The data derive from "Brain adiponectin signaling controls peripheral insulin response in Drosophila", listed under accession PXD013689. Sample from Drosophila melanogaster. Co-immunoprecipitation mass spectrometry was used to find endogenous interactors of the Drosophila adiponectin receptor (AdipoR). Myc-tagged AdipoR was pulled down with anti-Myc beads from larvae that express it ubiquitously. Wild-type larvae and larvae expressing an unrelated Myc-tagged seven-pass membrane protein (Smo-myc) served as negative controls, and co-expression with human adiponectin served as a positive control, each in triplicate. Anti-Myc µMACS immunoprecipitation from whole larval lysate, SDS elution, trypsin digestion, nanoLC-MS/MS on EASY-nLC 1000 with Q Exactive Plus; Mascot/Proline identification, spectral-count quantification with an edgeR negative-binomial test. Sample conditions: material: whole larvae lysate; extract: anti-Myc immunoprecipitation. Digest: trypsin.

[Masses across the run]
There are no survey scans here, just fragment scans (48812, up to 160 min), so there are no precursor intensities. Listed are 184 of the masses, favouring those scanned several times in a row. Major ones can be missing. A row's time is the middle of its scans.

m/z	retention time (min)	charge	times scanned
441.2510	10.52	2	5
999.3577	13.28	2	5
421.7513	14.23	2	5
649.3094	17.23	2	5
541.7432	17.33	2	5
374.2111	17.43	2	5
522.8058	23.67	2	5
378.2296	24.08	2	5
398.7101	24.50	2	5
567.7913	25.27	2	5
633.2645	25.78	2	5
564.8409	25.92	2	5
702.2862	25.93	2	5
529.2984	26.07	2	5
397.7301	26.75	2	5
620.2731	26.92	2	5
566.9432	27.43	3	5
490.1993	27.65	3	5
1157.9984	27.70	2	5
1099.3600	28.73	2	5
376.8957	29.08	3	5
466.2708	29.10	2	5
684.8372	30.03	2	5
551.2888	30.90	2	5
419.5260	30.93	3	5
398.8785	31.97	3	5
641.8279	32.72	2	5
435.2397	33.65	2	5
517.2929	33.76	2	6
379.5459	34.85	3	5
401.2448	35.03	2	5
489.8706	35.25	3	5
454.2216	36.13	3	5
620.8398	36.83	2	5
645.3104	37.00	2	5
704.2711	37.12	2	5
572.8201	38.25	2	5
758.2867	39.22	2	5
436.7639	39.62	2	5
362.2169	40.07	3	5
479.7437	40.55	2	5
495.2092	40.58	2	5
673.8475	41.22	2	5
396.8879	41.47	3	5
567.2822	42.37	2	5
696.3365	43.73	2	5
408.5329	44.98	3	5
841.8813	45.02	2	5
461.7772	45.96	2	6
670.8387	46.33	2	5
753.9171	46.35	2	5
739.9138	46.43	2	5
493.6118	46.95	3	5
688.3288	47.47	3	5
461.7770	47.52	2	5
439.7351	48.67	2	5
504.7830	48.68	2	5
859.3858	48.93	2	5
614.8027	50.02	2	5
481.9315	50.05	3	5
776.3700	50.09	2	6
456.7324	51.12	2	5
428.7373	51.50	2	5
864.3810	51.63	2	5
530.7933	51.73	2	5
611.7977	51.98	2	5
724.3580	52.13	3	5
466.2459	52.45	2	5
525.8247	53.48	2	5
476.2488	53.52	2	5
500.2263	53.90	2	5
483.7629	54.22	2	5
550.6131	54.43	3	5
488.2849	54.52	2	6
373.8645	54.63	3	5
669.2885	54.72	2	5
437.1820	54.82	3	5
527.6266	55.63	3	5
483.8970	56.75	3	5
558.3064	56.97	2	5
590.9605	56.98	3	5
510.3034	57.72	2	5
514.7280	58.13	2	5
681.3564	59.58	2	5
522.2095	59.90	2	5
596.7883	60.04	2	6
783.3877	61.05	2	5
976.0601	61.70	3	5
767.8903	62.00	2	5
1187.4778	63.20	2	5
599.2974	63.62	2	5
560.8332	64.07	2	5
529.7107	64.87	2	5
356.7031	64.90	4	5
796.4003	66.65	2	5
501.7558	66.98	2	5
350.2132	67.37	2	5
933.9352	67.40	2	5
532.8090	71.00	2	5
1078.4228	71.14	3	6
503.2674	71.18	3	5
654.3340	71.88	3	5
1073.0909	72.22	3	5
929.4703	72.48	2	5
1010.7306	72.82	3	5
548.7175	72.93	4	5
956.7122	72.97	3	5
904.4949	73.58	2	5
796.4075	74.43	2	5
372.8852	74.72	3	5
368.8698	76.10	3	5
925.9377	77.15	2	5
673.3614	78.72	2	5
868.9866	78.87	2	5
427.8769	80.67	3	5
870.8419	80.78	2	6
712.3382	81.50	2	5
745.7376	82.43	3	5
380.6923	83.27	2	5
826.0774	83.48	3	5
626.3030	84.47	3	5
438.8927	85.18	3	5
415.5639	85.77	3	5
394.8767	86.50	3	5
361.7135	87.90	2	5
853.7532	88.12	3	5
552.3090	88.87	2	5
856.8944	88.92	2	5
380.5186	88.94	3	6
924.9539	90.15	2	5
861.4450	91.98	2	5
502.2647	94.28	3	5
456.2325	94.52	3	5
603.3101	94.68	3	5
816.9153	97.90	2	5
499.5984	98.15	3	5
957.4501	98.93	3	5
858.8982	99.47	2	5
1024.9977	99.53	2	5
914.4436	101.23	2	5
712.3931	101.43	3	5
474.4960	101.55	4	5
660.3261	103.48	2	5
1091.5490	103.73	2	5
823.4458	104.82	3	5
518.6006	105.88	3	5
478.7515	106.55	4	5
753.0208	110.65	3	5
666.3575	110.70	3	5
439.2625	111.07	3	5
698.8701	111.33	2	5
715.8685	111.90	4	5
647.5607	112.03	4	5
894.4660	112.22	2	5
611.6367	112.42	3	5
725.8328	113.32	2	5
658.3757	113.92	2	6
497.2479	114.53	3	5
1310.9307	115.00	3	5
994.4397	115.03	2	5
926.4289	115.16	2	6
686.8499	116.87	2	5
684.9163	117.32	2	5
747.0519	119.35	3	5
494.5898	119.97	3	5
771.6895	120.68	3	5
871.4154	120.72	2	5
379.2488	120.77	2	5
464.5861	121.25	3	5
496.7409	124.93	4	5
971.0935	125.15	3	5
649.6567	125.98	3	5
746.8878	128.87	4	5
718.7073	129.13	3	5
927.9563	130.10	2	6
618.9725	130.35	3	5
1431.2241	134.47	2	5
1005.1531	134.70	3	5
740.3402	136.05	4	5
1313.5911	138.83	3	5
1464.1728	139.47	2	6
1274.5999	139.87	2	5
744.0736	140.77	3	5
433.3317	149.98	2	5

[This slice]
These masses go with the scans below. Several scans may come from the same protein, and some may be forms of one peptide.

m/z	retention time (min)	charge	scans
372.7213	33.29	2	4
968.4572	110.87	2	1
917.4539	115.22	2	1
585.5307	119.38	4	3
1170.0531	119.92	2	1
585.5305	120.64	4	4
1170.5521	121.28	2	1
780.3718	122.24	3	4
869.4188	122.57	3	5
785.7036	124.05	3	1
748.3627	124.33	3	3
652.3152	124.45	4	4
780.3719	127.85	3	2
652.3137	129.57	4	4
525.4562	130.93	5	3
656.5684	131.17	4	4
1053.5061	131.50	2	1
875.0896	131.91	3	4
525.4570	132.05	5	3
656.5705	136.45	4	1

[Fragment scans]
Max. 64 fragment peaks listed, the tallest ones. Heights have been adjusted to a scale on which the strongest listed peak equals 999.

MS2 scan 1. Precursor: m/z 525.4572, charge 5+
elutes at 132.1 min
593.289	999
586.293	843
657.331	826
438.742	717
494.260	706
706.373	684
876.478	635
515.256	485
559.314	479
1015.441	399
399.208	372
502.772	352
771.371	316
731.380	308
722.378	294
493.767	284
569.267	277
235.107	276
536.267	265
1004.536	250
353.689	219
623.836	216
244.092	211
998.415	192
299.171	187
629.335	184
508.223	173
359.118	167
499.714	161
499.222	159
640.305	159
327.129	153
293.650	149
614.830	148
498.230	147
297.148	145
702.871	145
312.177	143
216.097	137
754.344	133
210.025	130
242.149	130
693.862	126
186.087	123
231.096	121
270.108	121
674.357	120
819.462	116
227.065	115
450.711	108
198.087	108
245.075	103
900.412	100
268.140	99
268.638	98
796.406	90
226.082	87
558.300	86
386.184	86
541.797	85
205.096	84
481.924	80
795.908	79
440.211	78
Proposed sequence: QRTEAANEDFGGTELQGLLGHSHR 99%
Source protein: Protein smoothened (smo, P91682)
Explained peaks: 593.29 y5, 586.29 b5, 657.33 b6, 438.74 y8^2+, 494.26 y9-NH3^2+, 706.37 y6, 876.48 y8, 515.26 b4, 559.31 y10^2+, 1015.44 b9, 399.21 y3, 502.77 y9^2+, 771.37 b7, 731.38 y14^2+, 722.38 y14-H2O^2+, 493.77 y9-H2O^2+, 569.27 b5-NH3, 536.27 y4, 1004.54 y9, 353.69 y6^2+, 623.84 y11^2+, 244.09 int. NE, 998.42 b9-NH3, 299.17 int. LQG, 629.34 a6, 508.22 b9^2+, 359.12 int. NED, 499.71 b9-NH3^2+, 499.22 b9-H2O^2+, 640.31 b6-NH3, 293.65 b5^2+, 614.83 y11-H2O^2+, 498.23 b4-NH3, 297.15 y5^2+, 702.87 y13^2+, 312.18 y2, 216.10 int. GGT, 754.34 b7-NH3, 242.15 int. LQ, 693.86 y13-H2O^2+, 186.09 int. AN, 231.10 int. TE, 674.36 y12^2+, 819.46 y7, 227.07 int. ED-H2O, 450.71 b8^2+, 198.09 int. GGT-H2O, 245.08 int. ED, 900.41 b8, 268.14 b2-NH3, 268.64 y4^2+, 796.41 y15-NH3^2+, 226.08 int. NE-H2O, 558.30 a5, 205.10 int. FG, 795.91 y15-H2O^2+

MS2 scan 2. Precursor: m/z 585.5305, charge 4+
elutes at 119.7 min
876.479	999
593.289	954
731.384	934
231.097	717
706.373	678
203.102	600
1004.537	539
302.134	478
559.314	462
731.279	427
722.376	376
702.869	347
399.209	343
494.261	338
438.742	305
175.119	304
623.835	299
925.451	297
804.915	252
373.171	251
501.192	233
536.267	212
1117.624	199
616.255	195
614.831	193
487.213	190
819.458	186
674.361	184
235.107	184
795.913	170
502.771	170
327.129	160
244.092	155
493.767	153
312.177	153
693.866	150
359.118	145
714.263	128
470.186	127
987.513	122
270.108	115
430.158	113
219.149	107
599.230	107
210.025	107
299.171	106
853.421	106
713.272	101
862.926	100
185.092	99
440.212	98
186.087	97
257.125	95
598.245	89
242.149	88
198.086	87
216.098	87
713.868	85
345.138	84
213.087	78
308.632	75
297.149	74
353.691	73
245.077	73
Compared with scan 1, this peptide measures about 284.16 Da lighter. The peaks in common include that scan's y8^2+, y9, y9^2+, y10^2+, y11^2+, y12^2+, y13^2+ and y14^2+. Shifted by that mass: scan 1's b4 to 231.10 (b2 here), b5 to 302.13 (b3 here), b6 to 373.17 (b4 here), b7 to 487.21 (b5 here), b8 to 616.26 (b6 here).
Proposed sequence: TEAANEDFGGTELQGLLGHSHR 99%
Source protein: Protein smoothened (smo, P91682)
Explained peaks: 876.48 y8, 593.29 y5, 731.38 y14^2+, 231.10 b2, 706.37 y6, 203.10 a2, 1004.54 y9, 302.13 b3, 559.31 y10^2+, 731.28 b7, 722.38 y14-H2O^2+, 702.87 y13^2+, 399.21 y3, 494.26 y9-NH3^2+, 438.74 y8^2+, 175.12 y1, 623.84 y11^2+, 804.92 y15^2+, 373.17 b4, 536.27 y4, 1117.62 y10, 616.26 b6, 614.83 y11-H2O^2+, 487.21 b5, 819.46 y7, 674.36 y12^2+, 795.91 y15-H2O^2+, 502.77 y9^2+, 244.09 int. NE, 493.77 y9-H2O^2+, 312.18 y2, 693.87 y13-H2O^2+, 359.12 int. NED, 714.26 b7-NH3, 470.19 b5-NH3, 987.51 y9-NH3, 430.16 int. ANED, 599.23 b6-NH3, 299.17 int. LQG, 853.42 y16-H2O^2+, 713.27 b7-H2O, 186.09 int. AN, 257.13 int. AAN, 598.25 b6-H2O, 242.15 int. LQ, 198.09 int. GGT-H2O, 216.10 int. GGT, 345.14 int. GGTE, 213.09 b2-H2O, 297.15 y5^2+, 353.69 y6^2+, 245.08 int. ED

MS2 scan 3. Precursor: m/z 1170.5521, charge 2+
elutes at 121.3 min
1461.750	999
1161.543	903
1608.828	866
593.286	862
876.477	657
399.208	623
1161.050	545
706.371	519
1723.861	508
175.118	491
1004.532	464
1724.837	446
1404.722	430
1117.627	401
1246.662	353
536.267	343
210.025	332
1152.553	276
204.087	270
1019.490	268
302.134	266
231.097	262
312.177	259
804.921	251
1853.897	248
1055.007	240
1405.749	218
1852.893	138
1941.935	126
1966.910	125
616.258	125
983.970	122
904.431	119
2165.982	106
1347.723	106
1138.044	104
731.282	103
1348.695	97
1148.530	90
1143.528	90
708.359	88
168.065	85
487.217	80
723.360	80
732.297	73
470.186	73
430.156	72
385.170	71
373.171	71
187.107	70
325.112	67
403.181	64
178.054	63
Proposed sequence: TEAANEDFGGTELQGLLGHSHR as its M+1 isotope 99%
Source protein: Protein smoothened (smo, P91682)
Explained peaks: 1461.75 y14, 1161.54 p-NH3^2+, 1608.83 y15, 593.29 y5, 876.48 y8, 399.21 y3, 1161.05 p-H2O^2+, 706.37 y6, 1723.86 y16, 175.12 y1, 1004.53 y9, 1404.72 y13, 1117.63 y10, 1246.66 y11, 536.27 y4, 1019.49 y19^2+, 302.13 b3, 231.10 b2, 312.18 y2, 804.92 y15^2+, 1853.90 y17 isotope, 1055.01 y20^2+, 1852.89 y17, 1966.91 y18, 616.26 b6, 983.97 y18^2+, 1347.72 y12, 731.28 b7, 487.22 b5, 470.19 b5-NH3, 430.16 int. ANED, 373.17 b4

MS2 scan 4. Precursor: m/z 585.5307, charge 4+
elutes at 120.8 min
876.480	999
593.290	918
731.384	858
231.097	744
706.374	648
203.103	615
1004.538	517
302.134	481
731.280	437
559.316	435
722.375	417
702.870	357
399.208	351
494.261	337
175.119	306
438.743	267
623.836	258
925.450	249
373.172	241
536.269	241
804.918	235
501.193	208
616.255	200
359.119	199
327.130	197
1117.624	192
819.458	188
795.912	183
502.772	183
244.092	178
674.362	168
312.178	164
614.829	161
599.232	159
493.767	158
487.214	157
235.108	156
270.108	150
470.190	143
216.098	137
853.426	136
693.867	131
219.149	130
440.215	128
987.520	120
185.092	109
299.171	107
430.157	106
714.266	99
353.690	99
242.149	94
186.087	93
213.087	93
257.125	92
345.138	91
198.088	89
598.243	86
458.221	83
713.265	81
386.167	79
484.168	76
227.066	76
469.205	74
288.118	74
Same precursor as scan 2. Recurring here: that scan's y9^2+, y10, y10^2+, y11^2+, y12^2+, y13^2+, y14^2+ and y15^2+.
Proposed sequence: TEAANEDFGGTELQGLLGHSHR 99%
Source protein: Protein smoothened (smo, P91682)
Explained peaks: 876.48 y8, 593.29 y5, 731.38 y14^2+, 231.10 b2, 706.37 y6, 203.10 a2, 1004.54 y9, 302.13 b3, 731.28 b7, 559.32 y10^2+, 722.38 y14-H2O^2+, 702.87 y13^2+, 399.21 y3, 494.26 y9-NH3^2+, 175.12 y1, 438.74 y8^2+, 623.84 y11^2+, 373.17 b4, 536.27 y4, 804.92 y15^2+, 616.26 b6, 359.12 int. NED, 1117.62 y10, 819.46 y7, 795.91 y15-H2O^2+, 502.77 y9^2+, 244.09 int. NE, 674.36 y12^2+, 312.18 y2, 614.83 y11-H2O^2+, 599.23 b6-NH3, 493.77 y9-H2O^2+, 487.21 b5, 270.11 int. GTE-H2O, 470.19 b5-NH3, 216.10 int. GGT, 853.43 y16-H2O^2+, 693.87 y13-H2O^2+, 987.52 y9-NH3, 299.17 int. LQG, 430.16 int. ANED, 353.69 y6^2+, 242.15 int. LQ, 186.09 int. AN, 213.09 b2-H2O, 257.13 int. AAN, 345.14 int. GGTE, 198.09 int. GGT-H2O, 598.24 b6-H2O, 386.17 int. EAAN, 469.21 b5-H2O, 288.12 int. GTE

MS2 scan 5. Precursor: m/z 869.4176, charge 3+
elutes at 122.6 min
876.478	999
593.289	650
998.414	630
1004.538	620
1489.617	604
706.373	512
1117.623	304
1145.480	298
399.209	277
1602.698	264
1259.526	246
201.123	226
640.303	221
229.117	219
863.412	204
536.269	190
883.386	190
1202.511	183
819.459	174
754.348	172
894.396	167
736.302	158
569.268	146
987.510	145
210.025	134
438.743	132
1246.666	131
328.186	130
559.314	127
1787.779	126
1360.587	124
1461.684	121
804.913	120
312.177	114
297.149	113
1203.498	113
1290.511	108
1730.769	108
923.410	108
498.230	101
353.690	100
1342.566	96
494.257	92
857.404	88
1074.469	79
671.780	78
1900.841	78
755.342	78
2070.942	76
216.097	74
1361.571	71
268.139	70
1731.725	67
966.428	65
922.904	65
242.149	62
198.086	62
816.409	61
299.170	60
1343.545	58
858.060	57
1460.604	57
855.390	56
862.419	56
Relative to scan 1, this peptide measures about 17.02 Da lighter. Shared peaks include scan 1's y5^2+, y6, y6^2+, y7, y8, y8^2+, y9 and y10^2+. Moved by the same mass: scan 1's b4 to 498.23, b5 to 569.27, b6 to 640.30, b7 to 754.35, b8 to 883.39.
Proposed sequence: [Gln->pyro-Glu]-QRTEAANEDFGGTELQGLLGHSHR 99%
Source protein: Protein smoothened (smo, P91682)
Explained peaks: 876.48 y8, 593.29 y5, 998.41 b9, 1004.54 y9, 1489.62 b14, 706.37 y6, 1117.62 y10, 1145.48 b10, 399.21 y3, 1602.70 b15, 1259.53 b12, 640.30 b6, 863.41 p-H2O^3+, 536.27 y4, 883.39 b8, 1202.51 b11, 819.46 y7, 754.35 b7, 894.40 b17^2+, 736.30 b14-H2O^2+, 569.27 b5, 987.51 y9-NH3, 438.74 y8^2+, 1246.67 y11, 559.31 y10^2+, 1787.78 b17, 1360.59 b13, 804.91 y15^2+, 312.18 y2, 297.15 y5^2+, 1730.77 b16, 498.23 b4, 353.69 y6^2+, 1342.57 b13-H2O, 494.26 y9-NH3^2+, 671.78 b13-H2O^2+, 1900.84 b18, 216.10 int. GGT, 268.14 b2, 242.15 int. LQ, 198.09 int. GGT-H2O, 299.17 int. LQG, 1343.55 b13-NH3, 855.39 a8, 862.42 y16^2+

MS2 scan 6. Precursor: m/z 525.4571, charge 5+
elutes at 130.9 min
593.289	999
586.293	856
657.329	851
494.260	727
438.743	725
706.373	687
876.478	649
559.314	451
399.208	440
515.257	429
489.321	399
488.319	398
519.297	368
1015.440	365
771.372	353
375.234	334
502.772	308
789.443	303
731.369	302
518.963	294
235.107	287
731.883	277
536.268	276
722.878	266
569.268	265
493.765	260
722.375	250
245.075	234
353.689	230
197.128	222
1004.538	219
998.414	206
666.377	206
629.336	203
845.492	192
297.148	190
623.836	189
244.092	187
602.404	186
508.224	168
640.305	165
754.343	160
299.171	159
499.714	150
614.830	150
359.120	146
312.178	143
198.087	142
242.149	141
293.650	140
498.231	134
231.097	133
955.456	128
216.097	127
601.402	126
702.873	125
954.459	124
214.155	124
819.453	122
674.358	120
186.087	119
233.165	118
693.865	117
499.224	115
The same precursor as scan 1. Shared peaks include scan 1's y8, y8^2+, y9, y9^2+, y10^2+, y11^2+, y12^2+ and y13^2+.
Proposed sequence: QRTEAANEDFGGTELQGLLGHSHR 99%
Source protein: Protein smoothened (smo, P91682)
Explained peaks: 593.29 y5, 586.29 b5, 657.33 b6, 494.26 y9-NH3^2+, 438.74 y8^2+, 706.37 y6, 876.48 y8, 559.31 y10^2+, 399.21 y3, 515.26 b4, 1015.44 b9, 771.37 b7, 502.77 y9^2+, 536.27 y4, 722.88 y14-H2O^2+ isotope, 569.27 b5-NH3, 493.77 y9-H2O^2+, 722.38 y14-H2O^2+, 245.08 int. ED, 353.69 y6^2+, 1004.54 y9, 998.41 b9-NH3, 629.34 a6, 297.15 y5^2+, 623.84 y11^2+, 244.09 int. NE, 508.22 b9^2+, 640.31 b6-NH3, 754.34 b7-NH3, 299.17 int. LQG, 499.71 b9-NH3^2+, 614.83 y11-H2O^2+, 359.12 int. NED, 312.18 y2, 198.09 int. GGT-H2O, 242.15 int. LQ, 293.65 b5^2+, 498.23 b4-NH3, 231.10 int. TE, 216.10 int. GGT, 702.87 y13^2+, 214.16 int. LQ-CO, 819.45 y7, 674.36 y12^2+, 186.09 int. AN, 693.87 y13-H2O^2+, 499.22 b9-H2O^2+

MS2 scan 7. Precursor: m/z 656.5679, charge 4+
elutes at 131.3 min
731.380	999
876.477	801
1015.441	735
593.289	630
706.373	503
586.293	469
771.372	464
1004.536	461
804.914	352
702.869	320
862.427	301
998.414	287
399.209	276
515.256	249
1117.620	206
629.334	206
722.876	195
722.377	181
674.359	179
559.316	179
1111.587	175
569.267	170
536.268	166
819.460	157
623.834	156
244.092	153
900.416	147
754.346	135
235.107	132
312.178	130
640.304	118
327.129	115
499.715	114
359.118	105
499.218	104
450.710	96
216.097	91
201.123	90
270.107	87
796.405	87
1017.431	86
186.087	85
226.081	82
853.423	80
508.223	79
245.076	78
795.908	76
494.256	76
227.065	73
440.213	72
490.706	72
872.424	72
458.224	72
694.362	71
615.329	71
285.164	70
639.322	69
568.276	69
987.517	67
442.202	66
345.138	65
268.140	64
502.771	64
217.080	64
Same neutral mass as scan 6, in a different charge state and at about the same time. Shared peaks include that scan's y7, y8, y9, y9^2+, y10^2+, y11^2+, y12^2+ and y13^2+.
Proposed sequence: QRTEAANEDFGGTELQGLLGHSHR 99%
Source protein: Protein smoothened (smo, P91682)
Explained peaks: 731.38 y14^2+, 876.48 y8, 1015.44 b9, 593.29 y5, 706.37 y6, 586.29 b5, 771.37 b7, 1004.54 y9, 804.91 y15^2+, 702.87 y13^2+, 862.43 y16^2+, 998.41 b9-NH3, 399.21 y3, 515.26 b4, 1117.62 y10, 722.88 y14-H2O^2+ isotope, 722.38 y14-H2O^2+, 674.36 y12^2+, 559.32 y10^2+, 569.27 b5-NH3, 536.27 y4, 819.46 y7, 623.83 y11^2+, 244.09 int. NE, 900.42 b8, 754.35 b7-NH3, 312.18 y2, 640.30 b6-NH3, 499.72 b9-NH3^2+, 359.12 int. NED, 499.22 b9-H2O^2+, 450.71 b8^2+, 216.10 int. GGT, 796.41 y15-NH3^2+, 186.09 int. AN, 226.08 int. NE-H2O, 853.42 y16-H2O^2+, 508.22 b9^2+, 245.08 int. ED, 795.91 y15-H2O^2+, 494.26 y9-NH3^2+, 227.07 int. ED-H2O, 872.42 a8, 694.36 y13-NH3^2+, 285.16 b2, 639.32 b6-H2O, 987.52 y9-NH3, 442.20 b8-NH3^2+, 345.14 int. GGTE, 268.14 b2-NH3, 502.77 y9^2+, 217.08 int. ED-CO

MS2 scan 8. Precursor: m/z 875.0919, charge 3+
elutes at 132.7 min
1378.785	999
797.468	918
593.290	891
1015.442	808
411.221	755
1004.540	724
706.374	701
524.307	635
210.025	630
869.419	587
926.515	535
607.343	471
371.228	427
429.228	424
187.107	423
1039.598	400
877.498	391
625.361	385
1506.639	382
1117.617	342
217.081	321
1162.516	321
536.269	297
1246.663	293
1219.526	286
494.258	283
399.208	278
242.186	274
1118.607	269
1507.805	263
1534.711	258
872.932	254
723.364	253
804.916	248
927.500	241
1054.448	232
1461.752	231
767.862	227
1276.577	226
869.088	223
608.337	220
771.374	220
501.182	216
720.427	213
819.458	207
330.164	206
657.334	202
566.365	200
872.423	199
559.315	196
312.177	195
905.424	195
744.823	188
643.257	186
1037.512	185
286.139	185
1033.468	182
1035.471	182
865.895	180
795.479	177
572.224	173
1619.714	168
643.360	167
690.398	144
Same neutral mass as scan 1, in a different charge state. Recurring here: scan 1's y2, y3, y4, y5, y6, y7, y9 and y10^2+.
Proposed sequence: QRTEAANEDFGGTELQGLLGHSHR 99%
Source protein: Protein smoothened (smo, P91682)
Explained peaks: 593.29 y5, 1015.44 b9, 1004.54 y9, 706.37 y6, 869.42 p-NH3^3+, 1506.64 b14, 1117.62 y10, 1162.52 b10, 536.27 y4, 1246.66 y11, 1219.53 b11, 494.26 y9-NH3^2+, 399.21 y3, 804.92 y15^2+, 1461.75 y14, 869.09 p-H2O^3+, 771.37 b7, 819.46 y7, 657.33 b6, 559.32 y10^2+, 312.18 y2, 744.82 b14-H2O^2+, 1619.71 b15

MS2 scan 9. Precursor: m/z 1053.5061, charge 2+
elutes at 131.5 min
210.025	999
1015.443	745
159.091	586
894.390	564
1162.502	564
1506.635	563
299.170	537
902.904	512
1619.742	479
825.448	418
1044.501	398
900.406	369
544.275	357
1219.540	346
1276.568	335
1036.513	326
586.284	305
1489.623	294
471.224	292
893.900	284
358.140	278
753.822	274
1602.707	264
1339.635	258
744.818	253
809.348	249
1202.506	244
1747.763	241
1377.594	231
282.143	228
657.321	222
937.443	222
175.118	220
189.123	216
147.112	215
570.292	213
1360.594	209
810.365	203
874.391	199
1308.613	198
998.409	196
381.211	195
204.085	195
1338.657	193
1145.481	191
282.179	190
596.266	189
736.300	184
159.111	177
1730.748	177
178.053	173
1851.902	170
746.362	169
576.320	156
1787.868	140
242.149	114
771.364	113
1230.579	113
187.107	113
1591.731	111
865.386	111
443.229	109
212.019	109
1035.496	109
Against scan 7, this peptide measures about 517.24 Da lighter. Recurring here: that scan's b5, b7, b8 and b9. Shifted by that mass: that scan's y6 to 189.12 (y2 here).
Proposed sequence: QRTEAANEDFGGTELQGLLG 99%
Source protein: Protein smoothened (smo, P91682)
Explained peaks: 1015.44 b9, 894.39 b17-NH3^2+, 1162.50 b10, 1506.64 b14, 299.17 int. LQG, 902.90 b17^2+, 1619.74 b15, 1044.50 p-H2O^2+, 900.41 b8, 1219.54 b11, 1276.57 b12, 586.28 b5, 1489.62 b14-NH3, 893.90 b17-H2O^2+, 753.82 b14^2+, 1602.71 b15-NH3, 744.82 b14-H2O^2+, 1202.51 b11-NH3, 1747.76 b16, 1377.59 b13, 657.32 b6, 189.12 y2, 1360.59 b13-NH3, 810.37 b15^2+, 874.39 b16^2+, 998.41 b9-NH3, 1145.48 b10-NH3, 1730.75 b16-NH3, 242.15 int. LQ, 771.36 b7, 1591.73 y16, 865.39 b16-H2O^2+

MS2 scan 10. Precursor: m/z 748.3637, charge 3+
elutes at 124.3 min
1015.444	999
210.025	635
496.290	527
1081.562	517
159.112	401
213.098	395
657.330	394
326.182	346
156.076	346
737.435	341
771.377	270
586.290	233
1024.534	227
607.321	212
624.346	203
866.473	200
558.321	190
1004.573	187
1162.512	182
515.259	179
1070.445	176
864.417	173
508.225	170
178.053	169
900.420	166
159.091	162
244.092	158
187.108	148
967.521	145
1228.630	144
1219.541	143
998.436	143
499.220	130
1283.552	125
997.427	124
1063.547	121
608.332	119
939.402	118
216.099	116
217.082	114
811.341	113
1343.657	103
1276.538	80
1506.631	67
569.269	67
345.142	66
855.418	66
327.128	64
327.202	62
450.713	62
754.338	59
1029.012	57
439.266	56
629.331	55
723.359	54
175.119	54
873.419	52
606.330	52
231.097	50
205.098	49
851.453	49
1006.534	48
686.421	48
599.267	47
Compared with scan 9, the neutral mass is about 137.07 Da heavier. The peaks in common include that scan's b5, b6, b7, b8, b9, b10, b11 and b14.
Proposed sequence: QRTEAANEDFGGTELQGLLGH 99%
Source protein: Protein smoothened (smo, P91682)
Explained peaks: 1015.44 b9, 496.29 y5, 1081.56 y11, 213.10 y2, 657.33 b6, 326.18 y3, 156.08 y1, 737.44 y7, 771.38 b7, 586.29 b5, 1024.53 y10, 607.32 y6-NH3, 624.35 y6, 866.47 y8, 1162.51 b10, 515.26 b4, 508.23 b9^2+, 900.42 b8, 244.09 int. NE, 967.52 y9, 1228.63 y12, 1219.54 b11, 998.44 b9-H2O isotope, 499.22 b9-H2O^2+, 997.43 b9-H2O, 1063.55 y11-H2O, 216.10 int. GGT, 1343.66 y13, 1506.63 b14, 569.27 b5-NH3, 345.14 int. GGTE, 450.71 b8^2+, 439.27 y4, 231.10 int. TE, 205.10 int. FG, 1006.53 y10-H2O

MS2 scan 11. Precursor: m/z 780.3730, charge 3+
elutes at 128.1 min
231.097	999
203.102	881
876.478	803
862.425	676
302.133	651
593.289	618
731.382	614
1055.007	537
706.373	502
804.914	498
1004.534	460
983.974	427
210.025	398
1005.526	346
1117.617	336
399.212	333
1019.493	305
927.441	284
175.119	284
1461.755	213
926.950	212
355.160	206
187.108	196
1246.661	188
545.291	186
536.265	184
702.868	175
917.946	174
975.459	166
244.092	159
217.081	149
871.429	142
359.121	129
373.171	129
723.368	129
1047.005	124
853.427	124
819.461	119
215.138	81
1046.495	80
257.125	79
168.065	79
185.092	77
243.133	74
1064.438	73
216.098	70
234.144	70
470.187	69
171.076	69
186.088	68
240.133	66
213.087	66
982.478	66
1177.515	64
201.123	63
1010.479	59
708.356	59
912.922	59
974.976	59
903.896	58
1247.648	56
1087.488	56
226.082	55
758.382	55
The same neutral mass as scan 4, at another charge, but 7 min later. Recurring here: that scan's y6, y7, y8, y9, y10, y13^2+, y14^2+ and y15^2+.
Proposed sequence: TEAANEDFGGTELQGLLGHSHR 99%
Source protein: Protein smoothened (smo, P91682)
Explained peaks: 231.10 b2, 203.10 a2, 876.48 y8, 862.43 y16^2+, 302.13 b3, 593.29 y5, 731.38 y14^2+, 1055.01 y20^2+, 706.37 y6, 804.91 y15^2+, 1004.53 y9, 983.97 y18^2+, 1117.62 y10, 399.21 y3, 1019.49 y19^2+, 175.12 y1, 1461.76 y14, 926.95 y17^2+, 355.16 b4-H2O, 1246.66 y11, 536.27 y4, 702.87 y13^2+, 917.95 y17-H2O^2+, 975.46 y18-NH3^2+, 244.09 int. NE, 359.12 int. NED, 373.17 b4, 1047.01 y20-NH3^2+ isotope, 853.43 y16-H2O^2+, 819.46 y7, 215.14 int. EL-CO, 1046.50 y20-NH3^2+, 257.13 int. AAN, 243.13 int. EL, 216.10 int. GGT, 470.19 b5-NH3, 186.09 int. AN, 213.09 b2-H2O, 1010.48 y19-H2O^2+, 974.98 y18-H2O^2+, 226.08 int. NE-H2O

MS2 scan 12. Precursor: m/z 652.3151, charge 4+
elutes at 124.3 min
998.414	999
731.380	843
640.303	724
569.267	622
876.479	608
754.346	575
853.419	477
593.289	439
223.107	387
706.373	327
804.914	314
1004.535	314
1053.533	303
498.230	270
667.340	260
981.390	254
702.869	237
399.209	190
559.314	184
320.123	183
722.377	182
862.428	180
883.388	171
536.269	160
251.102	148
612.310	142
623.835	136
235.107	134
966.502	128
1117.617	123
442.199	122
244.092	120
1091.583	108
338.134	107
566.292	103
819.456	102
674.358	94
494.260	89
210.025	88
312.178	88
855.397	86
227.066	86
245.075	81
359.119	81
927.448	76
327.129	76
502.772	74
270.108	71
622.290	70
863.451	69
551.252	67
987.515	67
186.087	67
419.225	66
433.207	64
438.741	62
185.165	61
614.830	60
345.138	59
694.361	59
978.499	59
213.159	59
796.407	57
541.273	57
The same neutral mass as scan 5, in a different charge state, but 2 min later. Recurring here: that scan's y7, y8, y8^2+, y9, y10, y10^2+, y15^2+ and y16^2+.
Proposed sequence: [Gln->pyro-Glu]-QRTEAANEDFGGTELQGLLGHSHR 99%
Source protein: Protein smoothened (smo, P91682)
Explained peaks: 998.41 b9, 731.38 y14^2+, 640.30 b6, 569.27 b5, 876.48 y8, 754.35 b7, 853.42 y16-H2O^2+, 593.29 y5, 706.37 y6, 804.91 y15^2+, 1004.54 y9, 498.23 b4, 981.39 b9-NH3, 702.87 y13^2+, 399.21 y3, 559.31 y10^2+, 320.12 int. DFG, 722.38 y14-H2O^2+, 862.43 y16^2+, 883.39 b8, 536.27 y4, 612.31 a6, 623.84 y11^2+, 1117.62 y10, 442.20 b8^2+, 244.09 int. NE, 819.46 y7, 674.36 y12^2+, 494.26 y9-NH3^2+, 312.18 y2, 855.40 a8, 227.07 int. ED-H2O, 245.08 int. ED, 359.12 int. NED, 502.77 y9^2+, 622.29 b6-H2O, 551.25 b5-H2O, 987.52 y9-NH3, 186.09 int. AN, 438.74 y8^2+, 614.83 y11-H2O^2+, 345.14 int. GGTE, 694.36 y13-NH3^2+, 796.41 y15-NH3^2+, 541.27 a5

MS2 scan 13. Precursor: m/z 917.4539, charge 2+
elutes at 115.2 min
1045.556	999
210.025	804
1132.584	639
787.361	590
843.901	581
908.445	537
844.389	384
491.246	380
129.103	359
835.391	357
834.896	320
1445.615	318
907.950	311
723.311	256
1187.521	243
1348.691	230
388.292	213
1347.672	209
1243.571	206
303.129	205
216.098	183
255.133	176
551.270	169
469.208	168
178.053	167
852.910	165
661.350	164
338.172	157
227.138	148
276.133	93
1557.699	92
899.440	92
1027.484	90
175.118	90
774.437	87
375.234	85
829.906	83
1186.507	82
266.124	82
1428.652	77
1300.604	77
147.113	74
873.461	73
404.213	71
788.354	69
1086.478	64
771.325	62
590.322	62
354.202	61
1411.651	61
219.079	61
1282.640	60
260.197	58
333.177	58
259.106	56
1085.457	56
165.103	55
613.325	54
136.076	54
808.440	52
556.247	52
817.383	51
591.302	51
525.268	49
Proposed sequence: HQREPTFMSESDKLK as its M+1 isotope 99%
Source protein: Protein smoothened (smo, P91682)
Explained peaks: 787.36 b13^2+, 843.90 b14^2+, 908.45 p-NH3^2+, 129.10 y1-H2O, 835.39 b14-NH3^2+, 834.90 b14-H2O^2+, 1445.62 b12, 907.95 p-H2O^2+, 723.31 b12^2+, 388.29 y3, 1243.57 b10, 551.27 b4, 1027.48 b8, 266.12 b2, 147.11 y1, 404.21 b3-H2O, 1282.64 y11, 260.20 y2

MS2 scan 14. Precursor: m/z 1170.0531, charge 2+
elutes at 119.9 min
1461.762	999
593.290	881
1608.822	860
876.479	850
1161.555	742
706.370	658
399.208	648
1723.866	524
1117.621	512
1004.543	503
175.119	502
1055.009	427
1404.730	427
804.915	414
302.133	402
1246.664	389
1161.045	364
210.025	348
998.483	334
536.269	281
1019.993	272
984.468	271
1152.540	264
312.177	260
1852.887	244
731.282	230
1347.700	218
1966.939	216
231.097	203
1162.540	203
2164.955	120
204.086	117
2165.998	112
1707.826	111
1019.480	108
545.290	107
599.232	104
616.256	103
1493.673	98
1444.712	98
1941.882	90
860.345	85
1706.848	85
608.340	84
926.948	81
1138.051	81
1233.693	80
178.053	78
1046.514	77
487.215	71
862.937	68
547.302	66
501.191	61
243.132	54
The same neutral mass as scan 2, in a different charge state and at about the same time. Recurring here: scan 2's y3, y4, y5, y6, y8, y9, y10 and y15^2+.
Proposed sequence: TEAANEDFGGTELQGLLGHSHR 99%
Source protein: Protein smoothened (smo, P91682)
Explained peaks: 1461.76 y14, 593.29 y5, 1608.82 y15, 876.48 y8, 1161.56 p-NH3^2+, 706.37 y6, 399.21 y3, 1723.87 y16, 1117.62 y10, 1004.54 y9, 175.12 y1, 1055.01 y20^2+, 1404.73 y13, 804.92 y15^2+, 302.13 b3, 1246.66 y11, 1161.05 p-H2O^2+, 536.27 y4, 312.18 y2, 1852.89 y17, 731.28 b7, 1347.70 y12, 1966.94 y18, 231.10 b2, 1019.48 y19^2+, 599.23 b6-NH3, 616.26 b6, 1444.71 y14-NH3, 860.35 b8-H2O, 926.95 y17^2+, 487.22 b5, 243.13 int. EL

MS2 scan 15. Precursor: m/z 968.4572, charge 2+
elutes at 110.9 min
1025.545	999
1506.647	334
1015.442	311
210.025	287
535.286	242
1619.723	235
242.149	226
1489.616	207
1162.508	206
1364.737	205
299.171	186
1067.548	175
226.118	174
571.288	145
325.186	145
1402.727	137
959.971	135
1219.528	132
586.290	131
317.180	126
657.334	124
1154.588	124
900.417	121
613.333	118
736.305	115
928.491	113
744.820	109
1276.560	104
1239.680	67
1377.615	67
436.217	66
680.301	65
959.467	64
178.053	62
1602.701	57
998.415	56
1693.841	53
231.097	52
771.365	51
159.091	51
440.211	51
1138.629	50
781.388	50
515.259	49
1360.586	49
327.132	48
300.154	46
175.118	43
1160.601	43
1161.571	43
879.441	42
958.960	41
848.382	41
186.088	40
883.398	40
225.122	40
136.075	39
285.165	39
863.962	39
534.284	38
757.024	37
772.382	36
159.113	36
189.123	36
Compared with scan 9, the neutral mass is about 170.10 Da lighter. Recurring here: scan 9's b8, b9, b10, b11, b12, b13, b14 and b15.
Proposed sequence: QRTEAANEDFGGTELQGL 99%
Source protein: Protein smoothened (smo, P91682)
Explained peaks: 1506.65 b14, 1015.44 b9, 1619.72 b15, 1489.62 b14-NH3, 1162.51 b10, 299.17 y3-H2O, 959.97 p-H2O^2+ isotope, 1219.53 b11, 586.29 b5, 317.18 y3, 657.33 b6, 900.42 b8, 744.82 b14-H2O^2+, 1276.56 b12, 1377.62 b13, 680.30 b13-H2O^2+, 959.47 p-H2O^2+, 1602.70 b15-NH3, 998.42 b9-NH3, 771.37 b7, 515.26 b4, 1360.59 b13-NH3, 300.15 y3-NH3, 883.40 b8-NH3, 285.17 b2, 189.12 y2

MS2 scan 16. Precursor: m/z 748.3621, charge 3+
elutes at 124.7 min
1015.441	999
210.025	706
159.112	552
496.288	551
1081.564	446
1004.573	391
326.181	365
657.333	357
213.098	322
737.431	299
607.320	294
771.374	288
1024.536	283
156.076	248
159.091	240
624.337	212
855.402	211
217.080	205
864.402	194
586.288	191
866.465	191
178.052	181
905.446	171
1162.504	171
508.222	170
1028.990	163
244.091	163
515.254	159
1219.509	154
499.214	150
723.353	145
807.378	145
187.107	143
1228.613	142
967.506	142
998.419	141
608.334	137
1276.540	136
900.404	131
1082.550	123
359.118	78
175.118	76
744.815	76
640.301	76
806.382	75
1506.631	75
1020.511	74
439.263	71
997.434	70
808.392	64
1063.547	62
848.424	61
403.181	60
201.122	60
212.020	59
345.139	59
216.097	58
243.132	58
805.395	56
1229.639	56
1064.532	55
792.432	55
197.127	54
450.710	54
Same precursor as scan 10 and at about the same time. The peaks in common include that scan's y5, y6, y7, y8, y9, y10, y11 and y12.
Proposed sequence: QRTEAANEDFGGTELQGLLGH 99%
Source protein: Protein smoothened (smo, P91682)
Explained peaks: 1015.44 b9, 496.29 y5, 1081.56 y11, 326.18 y3, 657.33 b6, 213.10 y2, 737.43 y7, 607.32 y6-NH3, 771.37 b7, 1024.54 y10, 156.08 y1, 624.34 y6, 586.29 b5, 866.47 y8, 1162.50 b10, 508.22 b9^2+, 244.09 int. NE, 515.25 b4, 1219.51 b11, 499.21 b9-H2O^2+, 1228.61 y12, 967.51 y9, 998.42 b9-NH3, 1276.54 b12, 900.40 b8, 359.12 int. NED, 744.82 b14-H2O^2+, 640.30 b6-NH3, 1506.63 b14, 439.26 y4, 997.43 b9-H2O, 1063.55 y11-H2O, 345.14 int. GGTE, 216.10 int. GGT, 243.13 int. EL, 1064.53 y11-NH3, 450.71 b8^2+

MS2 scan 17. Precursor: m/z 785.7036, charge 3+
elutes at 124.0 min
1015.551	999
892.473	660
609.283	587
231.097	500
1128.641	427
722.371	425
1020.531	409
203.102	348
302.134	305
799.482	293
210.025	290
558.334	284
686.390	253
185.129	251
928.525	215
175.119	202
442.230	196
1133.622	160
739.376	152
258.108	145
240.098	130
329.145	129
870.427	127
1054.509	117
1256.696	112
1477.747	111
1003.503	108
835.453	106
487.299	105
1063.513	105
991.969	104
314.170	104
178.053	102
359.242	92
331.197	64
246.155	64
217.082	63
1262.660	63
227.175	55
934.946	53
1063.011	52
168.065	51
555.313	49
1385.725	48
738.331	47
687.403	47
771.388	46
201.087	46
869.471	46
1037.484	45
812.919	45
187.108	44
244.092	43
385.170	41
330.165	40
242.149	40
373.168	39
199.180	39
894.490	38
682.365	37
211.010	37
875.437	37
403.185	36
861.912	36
Proposed sequence: TEAANEDFGGTELQGLLGH[Oxidation]SHR 35% / TEAANEDFGGTELQGLLGHSH[Oxidation]R 35% / anything else 30%
Source protein: Protein smoothened (smo, P91682), if the peptide is right
Explained peaks, taking the likeliest candidate: 892.47 y8, 609.28 y5, 231.10 b2, 722.37 y6, 1020.53 y9, 203.10 a2, 302.13 b3, 175.12 y1, 1133.62 y10, 739.38 y14^2+, 870.43 y16^2+, 1477.75 y14, 1003.50 y9-NH3, 835.45 y7, 1063.51 y20^2+ isotope, 991.97 y18^2+, 1262.66 y11, 227.18 int. LL, 934.95 y17^2+, 1063.01 y20^2+, 201.09 int. EA, 812.92 y15^2+, 244.09 int. NE, 242.15 int. LQ, 373.17 b4, 199.18 int. LL-CO, 682.37 y12^2+, 875.44 y8-NH3, 861.91 y16-NH3^2+

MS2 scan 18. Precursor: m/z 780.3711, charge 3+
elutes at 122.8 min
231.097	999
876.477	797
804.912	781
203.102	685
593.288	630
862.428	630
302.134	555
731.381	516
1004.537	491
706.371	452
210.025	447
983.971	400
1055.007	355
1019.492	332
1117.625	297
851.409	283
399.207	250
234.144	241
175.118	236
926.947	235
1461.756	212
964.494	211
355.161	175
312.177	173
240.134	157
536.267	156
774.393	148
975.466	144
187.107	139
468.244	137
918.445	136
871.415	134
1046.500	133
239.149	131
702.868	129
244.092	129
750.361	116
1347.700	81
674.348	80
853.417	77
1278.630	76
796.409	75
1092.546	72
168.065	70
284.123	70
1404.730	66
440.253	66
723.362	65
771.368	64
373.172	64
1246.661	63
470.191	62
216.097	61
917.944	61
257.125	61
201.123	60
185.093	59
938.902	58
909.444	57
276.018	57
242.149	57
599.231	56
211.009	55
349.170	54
The same neutral mass as scan 14, at another charge, but 3 min later. Recurring here: scan 14's y11, y12, y13, y14, y15^2+, y17^2+, y19^2+ and y20^2+.
Proposed sequence: TEAANEDFGGTELQGLLGHSHR 99%
Source protein: Protein smoothened (smo, P91682)
Explained peaks: 231.10 b2, 876.48 y8, 804.91 y15^2+, 203.10 a2, 593.29 y5, 862.43 y16^2+, 302.13 b3, 731.38 y14^2+, 1004.54 y9, 706.37 y6, 983.97 y18^2+, 1055.01 y20^2+, 1019.49 y19^2+, 1117.63 y10, 399.21 y3, 175.12 y1, 926.95 y17^2+, 1461.76 y14, 355.16 b4-H2O, 312.18 y2, 536.27 y4, 1046.50 y20-NH3^2+, 702.87 y13^2+, 244.09 int. NE, 1347.70 y12, 853.42 y16-H2O^2+, 284.12 b3-H2O, 1404.73 y13, 373.17 b4, 1246.66 y11, 470.19 b5-NH3, 216.10 int. GGT, 917.94 y17-H2O^2+, 257.13 int. AAN, 242.15 int. LQ, 599.23 b6-NH3

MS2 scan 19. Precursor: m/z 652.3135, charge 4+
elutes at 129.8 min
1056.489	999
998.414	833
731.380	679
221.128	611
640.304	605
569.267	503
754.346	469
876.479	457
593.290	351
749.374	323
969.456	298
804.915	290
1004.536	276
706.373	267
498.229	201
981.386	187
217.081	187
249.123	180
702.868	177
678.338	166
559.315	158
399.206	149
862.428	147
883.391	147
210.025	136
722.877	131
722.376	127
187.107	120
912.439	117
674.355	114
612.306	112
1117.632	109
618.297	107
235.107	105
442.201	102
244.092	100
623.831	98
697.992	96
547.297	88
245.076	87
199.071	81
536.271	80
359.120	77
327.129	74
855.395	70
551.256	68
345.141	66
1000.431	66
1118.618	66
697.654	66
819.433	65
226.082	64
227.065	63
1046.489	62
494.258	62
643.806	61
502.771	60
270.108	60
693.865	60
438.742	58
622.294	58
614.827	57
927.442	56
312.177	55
The same neutral mass as scan 5, at another charge, but 7 min later. Shared peaks include that scan's y5, y6, y8, y8^2+, y9, y10^2+, y15^2+ and y16^2+.
Proposed sequence: [Gln->pyro-Glu]-QRTEAANEDFGGTELQGLLGHSHR 99%
Source protein: Protein smoothened (smo, P91682)
Explained peaks: 998.41 b9, 731.38 y14^2+, 640.30 b6, 569.27 b5, 754.35 b7, 876.48 y8, 593.29 y5, 804.92 y15^2+, 1004.54 y9, 706.37 y6, 498.23 b4, 981.39 b9-NH3, 217.08 int. ED-CO, 702.87 y13^2+, 559.32 y10^2+, 399.21 y3, 862.43 y16^2+, 883.39 b8, 722.88 y14-H2O^2+ isotope, 722.38 y14-H2O^2+, 674.36 y12^2+, 612.31 a6, 618.30 y17^3+, 442.20 b8^2+, 244.09 int. NE, 623.83 y11^2+, 245.08 int. ED, 536.27 y4, 359.12 int. NED, 855.40 a8, 551.26 b5-H2O, 345.14 int. GGTE, 226.08 int. NE-H2O, 227.07 int. ED-H2O, 1046.49 y20-NH3^2+, 494.26 y9-NH3^2+, 502.77 y9^2+, 693.87 y13-H2O^2+, 438.74 y8^2+, 622.29 b6-H2O, 614.83 y11-H2O^2+, 312.18 y2

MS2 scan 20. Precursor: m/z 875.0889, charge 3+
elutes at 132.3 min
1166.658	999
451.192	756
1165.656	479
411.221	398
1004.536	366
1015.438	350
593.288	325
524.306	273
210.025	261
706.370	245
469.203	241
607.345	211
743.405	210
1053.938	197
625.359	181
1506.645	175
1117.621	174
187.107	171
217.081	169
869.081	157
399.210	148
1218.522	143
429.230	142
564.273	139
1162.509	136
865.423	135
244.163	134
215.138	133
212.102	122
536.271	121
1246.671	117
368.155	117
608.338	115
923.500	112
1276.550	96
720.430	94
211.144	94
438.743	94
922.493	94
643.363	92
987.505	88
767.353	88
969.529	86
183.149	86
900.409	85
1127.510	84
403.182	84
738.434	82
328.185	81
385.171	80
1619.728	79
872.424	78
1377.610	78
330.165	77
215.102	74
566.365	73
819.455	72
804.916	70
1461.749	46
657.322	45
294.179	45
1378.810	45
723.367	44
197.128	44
Same neutral mass as scan 7, at another charge. Shared peaks include scan 7's y3, y4, y5, y6, y7, y9, y10 and y15^2+.
Proposed sequence: QRTEAANEDFGGTELQGLLGHSHR 99%
Source protein: Protein smoothened (smo, P91682)
Explained peaks: 1004.54 y9, 1015.44 b9, 593.29 y5, 706.37 y6, 1506.65 b14, 1117.62 y10, 869.08 p-H2O^3+, 399.21 y3, 1162.51 b10, 536.27 y4, 1246.67 y11, 1276.55 b12, 438.74 y8^2+, 987.51 y9-NH3, 900.41 b8, 1619.73 b15, 872.42 a8, 1377.61 b13, 819.46 y7, 804.92 y15^2+, 1461.75 y14, 657.32 b6

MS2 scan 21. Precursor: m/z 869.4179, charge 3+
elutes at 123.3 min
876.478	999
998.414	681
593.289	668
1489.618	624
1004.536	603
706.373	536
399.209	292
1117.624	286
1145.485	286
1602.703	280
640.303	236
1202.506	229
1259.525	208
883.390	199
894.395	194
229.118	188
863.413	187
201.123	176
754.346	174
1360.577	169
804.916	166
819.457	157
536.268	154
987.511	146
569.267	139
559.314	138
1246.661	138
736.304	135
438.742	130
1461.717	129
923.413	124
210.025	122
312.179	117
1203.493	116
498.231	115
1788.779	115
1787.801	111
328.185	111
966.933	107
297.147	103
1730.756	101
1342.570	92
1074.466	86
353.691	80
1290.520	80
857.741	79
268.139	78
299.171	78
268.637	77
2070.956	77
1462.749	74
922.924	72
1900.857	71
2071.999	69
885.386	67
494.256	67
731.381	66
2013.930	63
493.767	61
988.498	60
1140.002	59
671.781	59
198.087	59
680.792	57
Same neutral mass as scan 12, in a different charge state. The peaks in common include scan 12's y7, y8, y8^2+, y9, y10, y10^2+, y14^2+ and y15^2+.
Proposed sequence: [Gln->pyro-Glu]-QRTEAANEDFGGTELQGLLGHSHR 99%
Source protein: Protein smoothened (smo, P91682)
Explained peaks: 876.48 y8, 998.41 b9, 593.29 y5, 1489.62 b14, 1004.54 y9, 706.37 y6, 399.21 y3, 1117.62 y10, 1145.49 b10, 1602.70 b15, 640.30 b6, 1202.51 b11, 1259.53 b12, 883.39 b8, 894.40 b17^2+, 863.41 p-H2O^3+, 754.35 b7, 1360.58 b13, 804.92 y15^2+, 819.46 y7, 536.27 y4, 987.51 y9-NH3, 569.27 b5, 559.31 y10^2+, 1246.66 y11, 736.30 b14-H2O^2+, 438.74 y8^2+, 312.18 y2, 498.23 b4, 297.15 y5^2+, 1730.76 b16, 1342.57 b13-H2O, 353.69 y6^2+, 268.14 b2, 299.17 int. LQG, 268.64 y4^2+, 2070.96 b20, 1900.86 b18, 885.39 b17-H2O^2+, 494.26 y9-NH3^2+, 731.38 y14^2+, 493.77 y9-H2O^2+, 671.78 b13-H2O^2+, 680.79 b13^2+

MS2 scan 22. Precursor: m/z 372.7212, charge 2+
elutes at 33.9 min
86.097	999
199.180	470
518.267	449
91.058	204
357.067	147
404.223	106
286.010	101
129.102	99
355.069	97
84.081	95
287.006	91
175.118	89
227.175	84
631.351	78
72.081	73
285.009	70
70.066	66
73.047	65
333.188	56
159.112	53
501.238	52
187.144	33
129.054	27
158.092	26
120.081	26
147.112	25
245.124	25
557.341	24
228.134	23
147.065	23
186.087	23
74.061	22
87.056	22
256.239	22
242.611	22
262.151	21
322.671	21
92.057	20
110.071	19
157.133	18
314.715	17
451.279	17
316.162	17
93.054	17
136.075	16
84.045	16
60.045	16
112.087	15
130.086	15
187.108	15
Proposed sequence: LLNAASR 90% / LINAASR 10%
Source protein: Protein smoothened (smo, P91682)
Explained peaks, taking the likeliest candidate: 86.10 imm(L/I), 199.18 a2, 518.27 y5, 404.22 y4, 175.12 y1, 227.18 b2, 631.35 y6, 333.19 y3, 501.24 y5-NH3, 158.09 y1-NH3, 245.12 y2-NH3, 228.13 int. LN, 186.09 int. NA, 87.06 imm(N), 262.15 y2, 316.16 y3-NH3, 60.05 imm(S), 112.09 imm(R-NH3)

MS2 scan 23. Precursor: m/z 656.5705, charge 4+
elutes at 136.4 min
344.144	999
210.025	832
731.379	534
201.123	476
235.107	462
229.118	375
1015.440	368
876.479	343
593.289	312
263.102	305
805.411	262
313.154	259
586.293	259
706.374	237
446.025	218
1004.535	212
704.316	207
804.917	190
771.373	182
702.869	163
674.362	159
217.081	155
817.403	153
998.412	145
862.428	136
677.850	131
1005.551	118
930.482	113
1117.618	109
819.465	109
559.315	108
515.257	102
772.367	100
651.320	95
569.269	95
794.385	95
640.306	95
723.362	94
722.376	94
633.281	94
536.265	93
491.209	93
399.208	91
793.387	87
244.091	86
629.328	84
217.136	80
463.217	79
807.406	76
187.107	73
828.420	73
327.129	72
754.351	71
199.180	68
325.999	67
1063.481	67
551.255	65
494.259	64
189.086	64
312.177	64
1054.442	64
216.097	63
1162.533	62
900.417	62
Same neutral mass as scan 8, in a different charge state, but 4 min later. The peaks in common include that scan's y4, y5, y6, y7, y9, y10, y10^2+ and y15^2+.
Proposed sequence: QRTEAANEDFGGTELQGLLGHSHR 99%
Source protein: Protein smoothened (smo, P91682)
Explained peaks: 731.38 y14^2+, 1015.44 b9, 876.48 y8, 593.29 y5, 586.29 b5, 706.37 y6, 1004.54 y9, 804.92 y15^2+, 771.37 b7, 702.87 y13^2+, 674.36 y12^2+, 998.41 b9-NH3, 862.43 y16^2+, 1117.62 y10, 819.47 y7, 559.32 y10^2+, 515.26 b4, 569.27 b5-NH3, 640.31 b6-NH3, 722.38 y14-H2O^2+, 536.27 y4, 399.21 y3, 754.35 b7-NH3, 494.26 y9-NH3^2+, 312.18 y2, 216.10 int. GGT, 900.42 b8

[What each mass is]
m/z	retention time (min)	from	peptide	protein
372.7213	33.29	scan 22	LLNAASR	smo
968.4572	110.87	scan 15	QRTEAANEDFGGTELQGL	smo
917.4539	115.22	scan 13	HQREPTFMSESDKLK as its M+1 isotope	smo
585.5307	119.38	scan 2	TEAANEDFGGTELQGLLGHSHR	smo
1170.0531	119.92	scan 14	TEAANEDFGGTELQGLLGHSHR	smo
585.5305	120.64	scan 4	TEAANEDFGGTELQGLLGHSHR	smo
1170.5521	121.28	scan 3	TEAANEDFGGTELQGLLGHSHR as its M+1 isotope	smo
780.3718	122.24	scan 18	TEAANEDFGGTELQGLLGHSHR	smo
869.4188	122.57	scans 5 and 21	[Gln->pyro-Glu]-QRTEAANEDFGGTELQGLLGHSHR	smo
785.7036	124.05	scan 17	TEAANEDFGGTELQGLLGH[Oxidation]SHR (only a guess)	smo, if the peptide is right
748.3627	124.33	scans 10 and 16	QRTEAANEDFGGTELQGLLGH	smo
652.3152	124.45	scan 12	[Gln->pyro-Glu]-QRTEAANEDFGGTELQGLLGHSHR	smo
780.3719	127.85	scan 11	TEAANEDFGGTELQGLLGHSHR	smo
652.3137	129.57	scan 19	[Gln->pyro-Glu]-QRTEAANEDFGGTELQGLLGHSHR	smo
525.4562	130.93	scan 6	QRTEAANEDFGGTELQGLLGHSHR	smo
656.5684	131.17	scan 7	QRTEAANEDFGGTELQGLLGHSHR	smo
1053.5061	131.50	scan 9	QRTEAANEDFGGTELQGLLG	smo
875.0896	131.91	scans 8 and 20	QRTEAANEDFGGTELQGLLGHSHR	smo
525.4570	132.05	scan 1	QRTEAANEDFGGTELQGLLGHSHR	smo
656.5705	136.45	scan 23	QRTEAANEDFGGTELQGLLGHSHR	smo

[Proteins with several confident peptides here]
- Scans 1, 2, 3, 4, 5, 6, 7, 8, 9, 10, 11, 12, 13, 14, 15, 16, 18, 19, 20, 21, 22 and 23: 7 peptides of Protein smoothened (smo, P91682). These scans cover residues 984-1029 of its 1036 residues. Scan 17 may belong here too.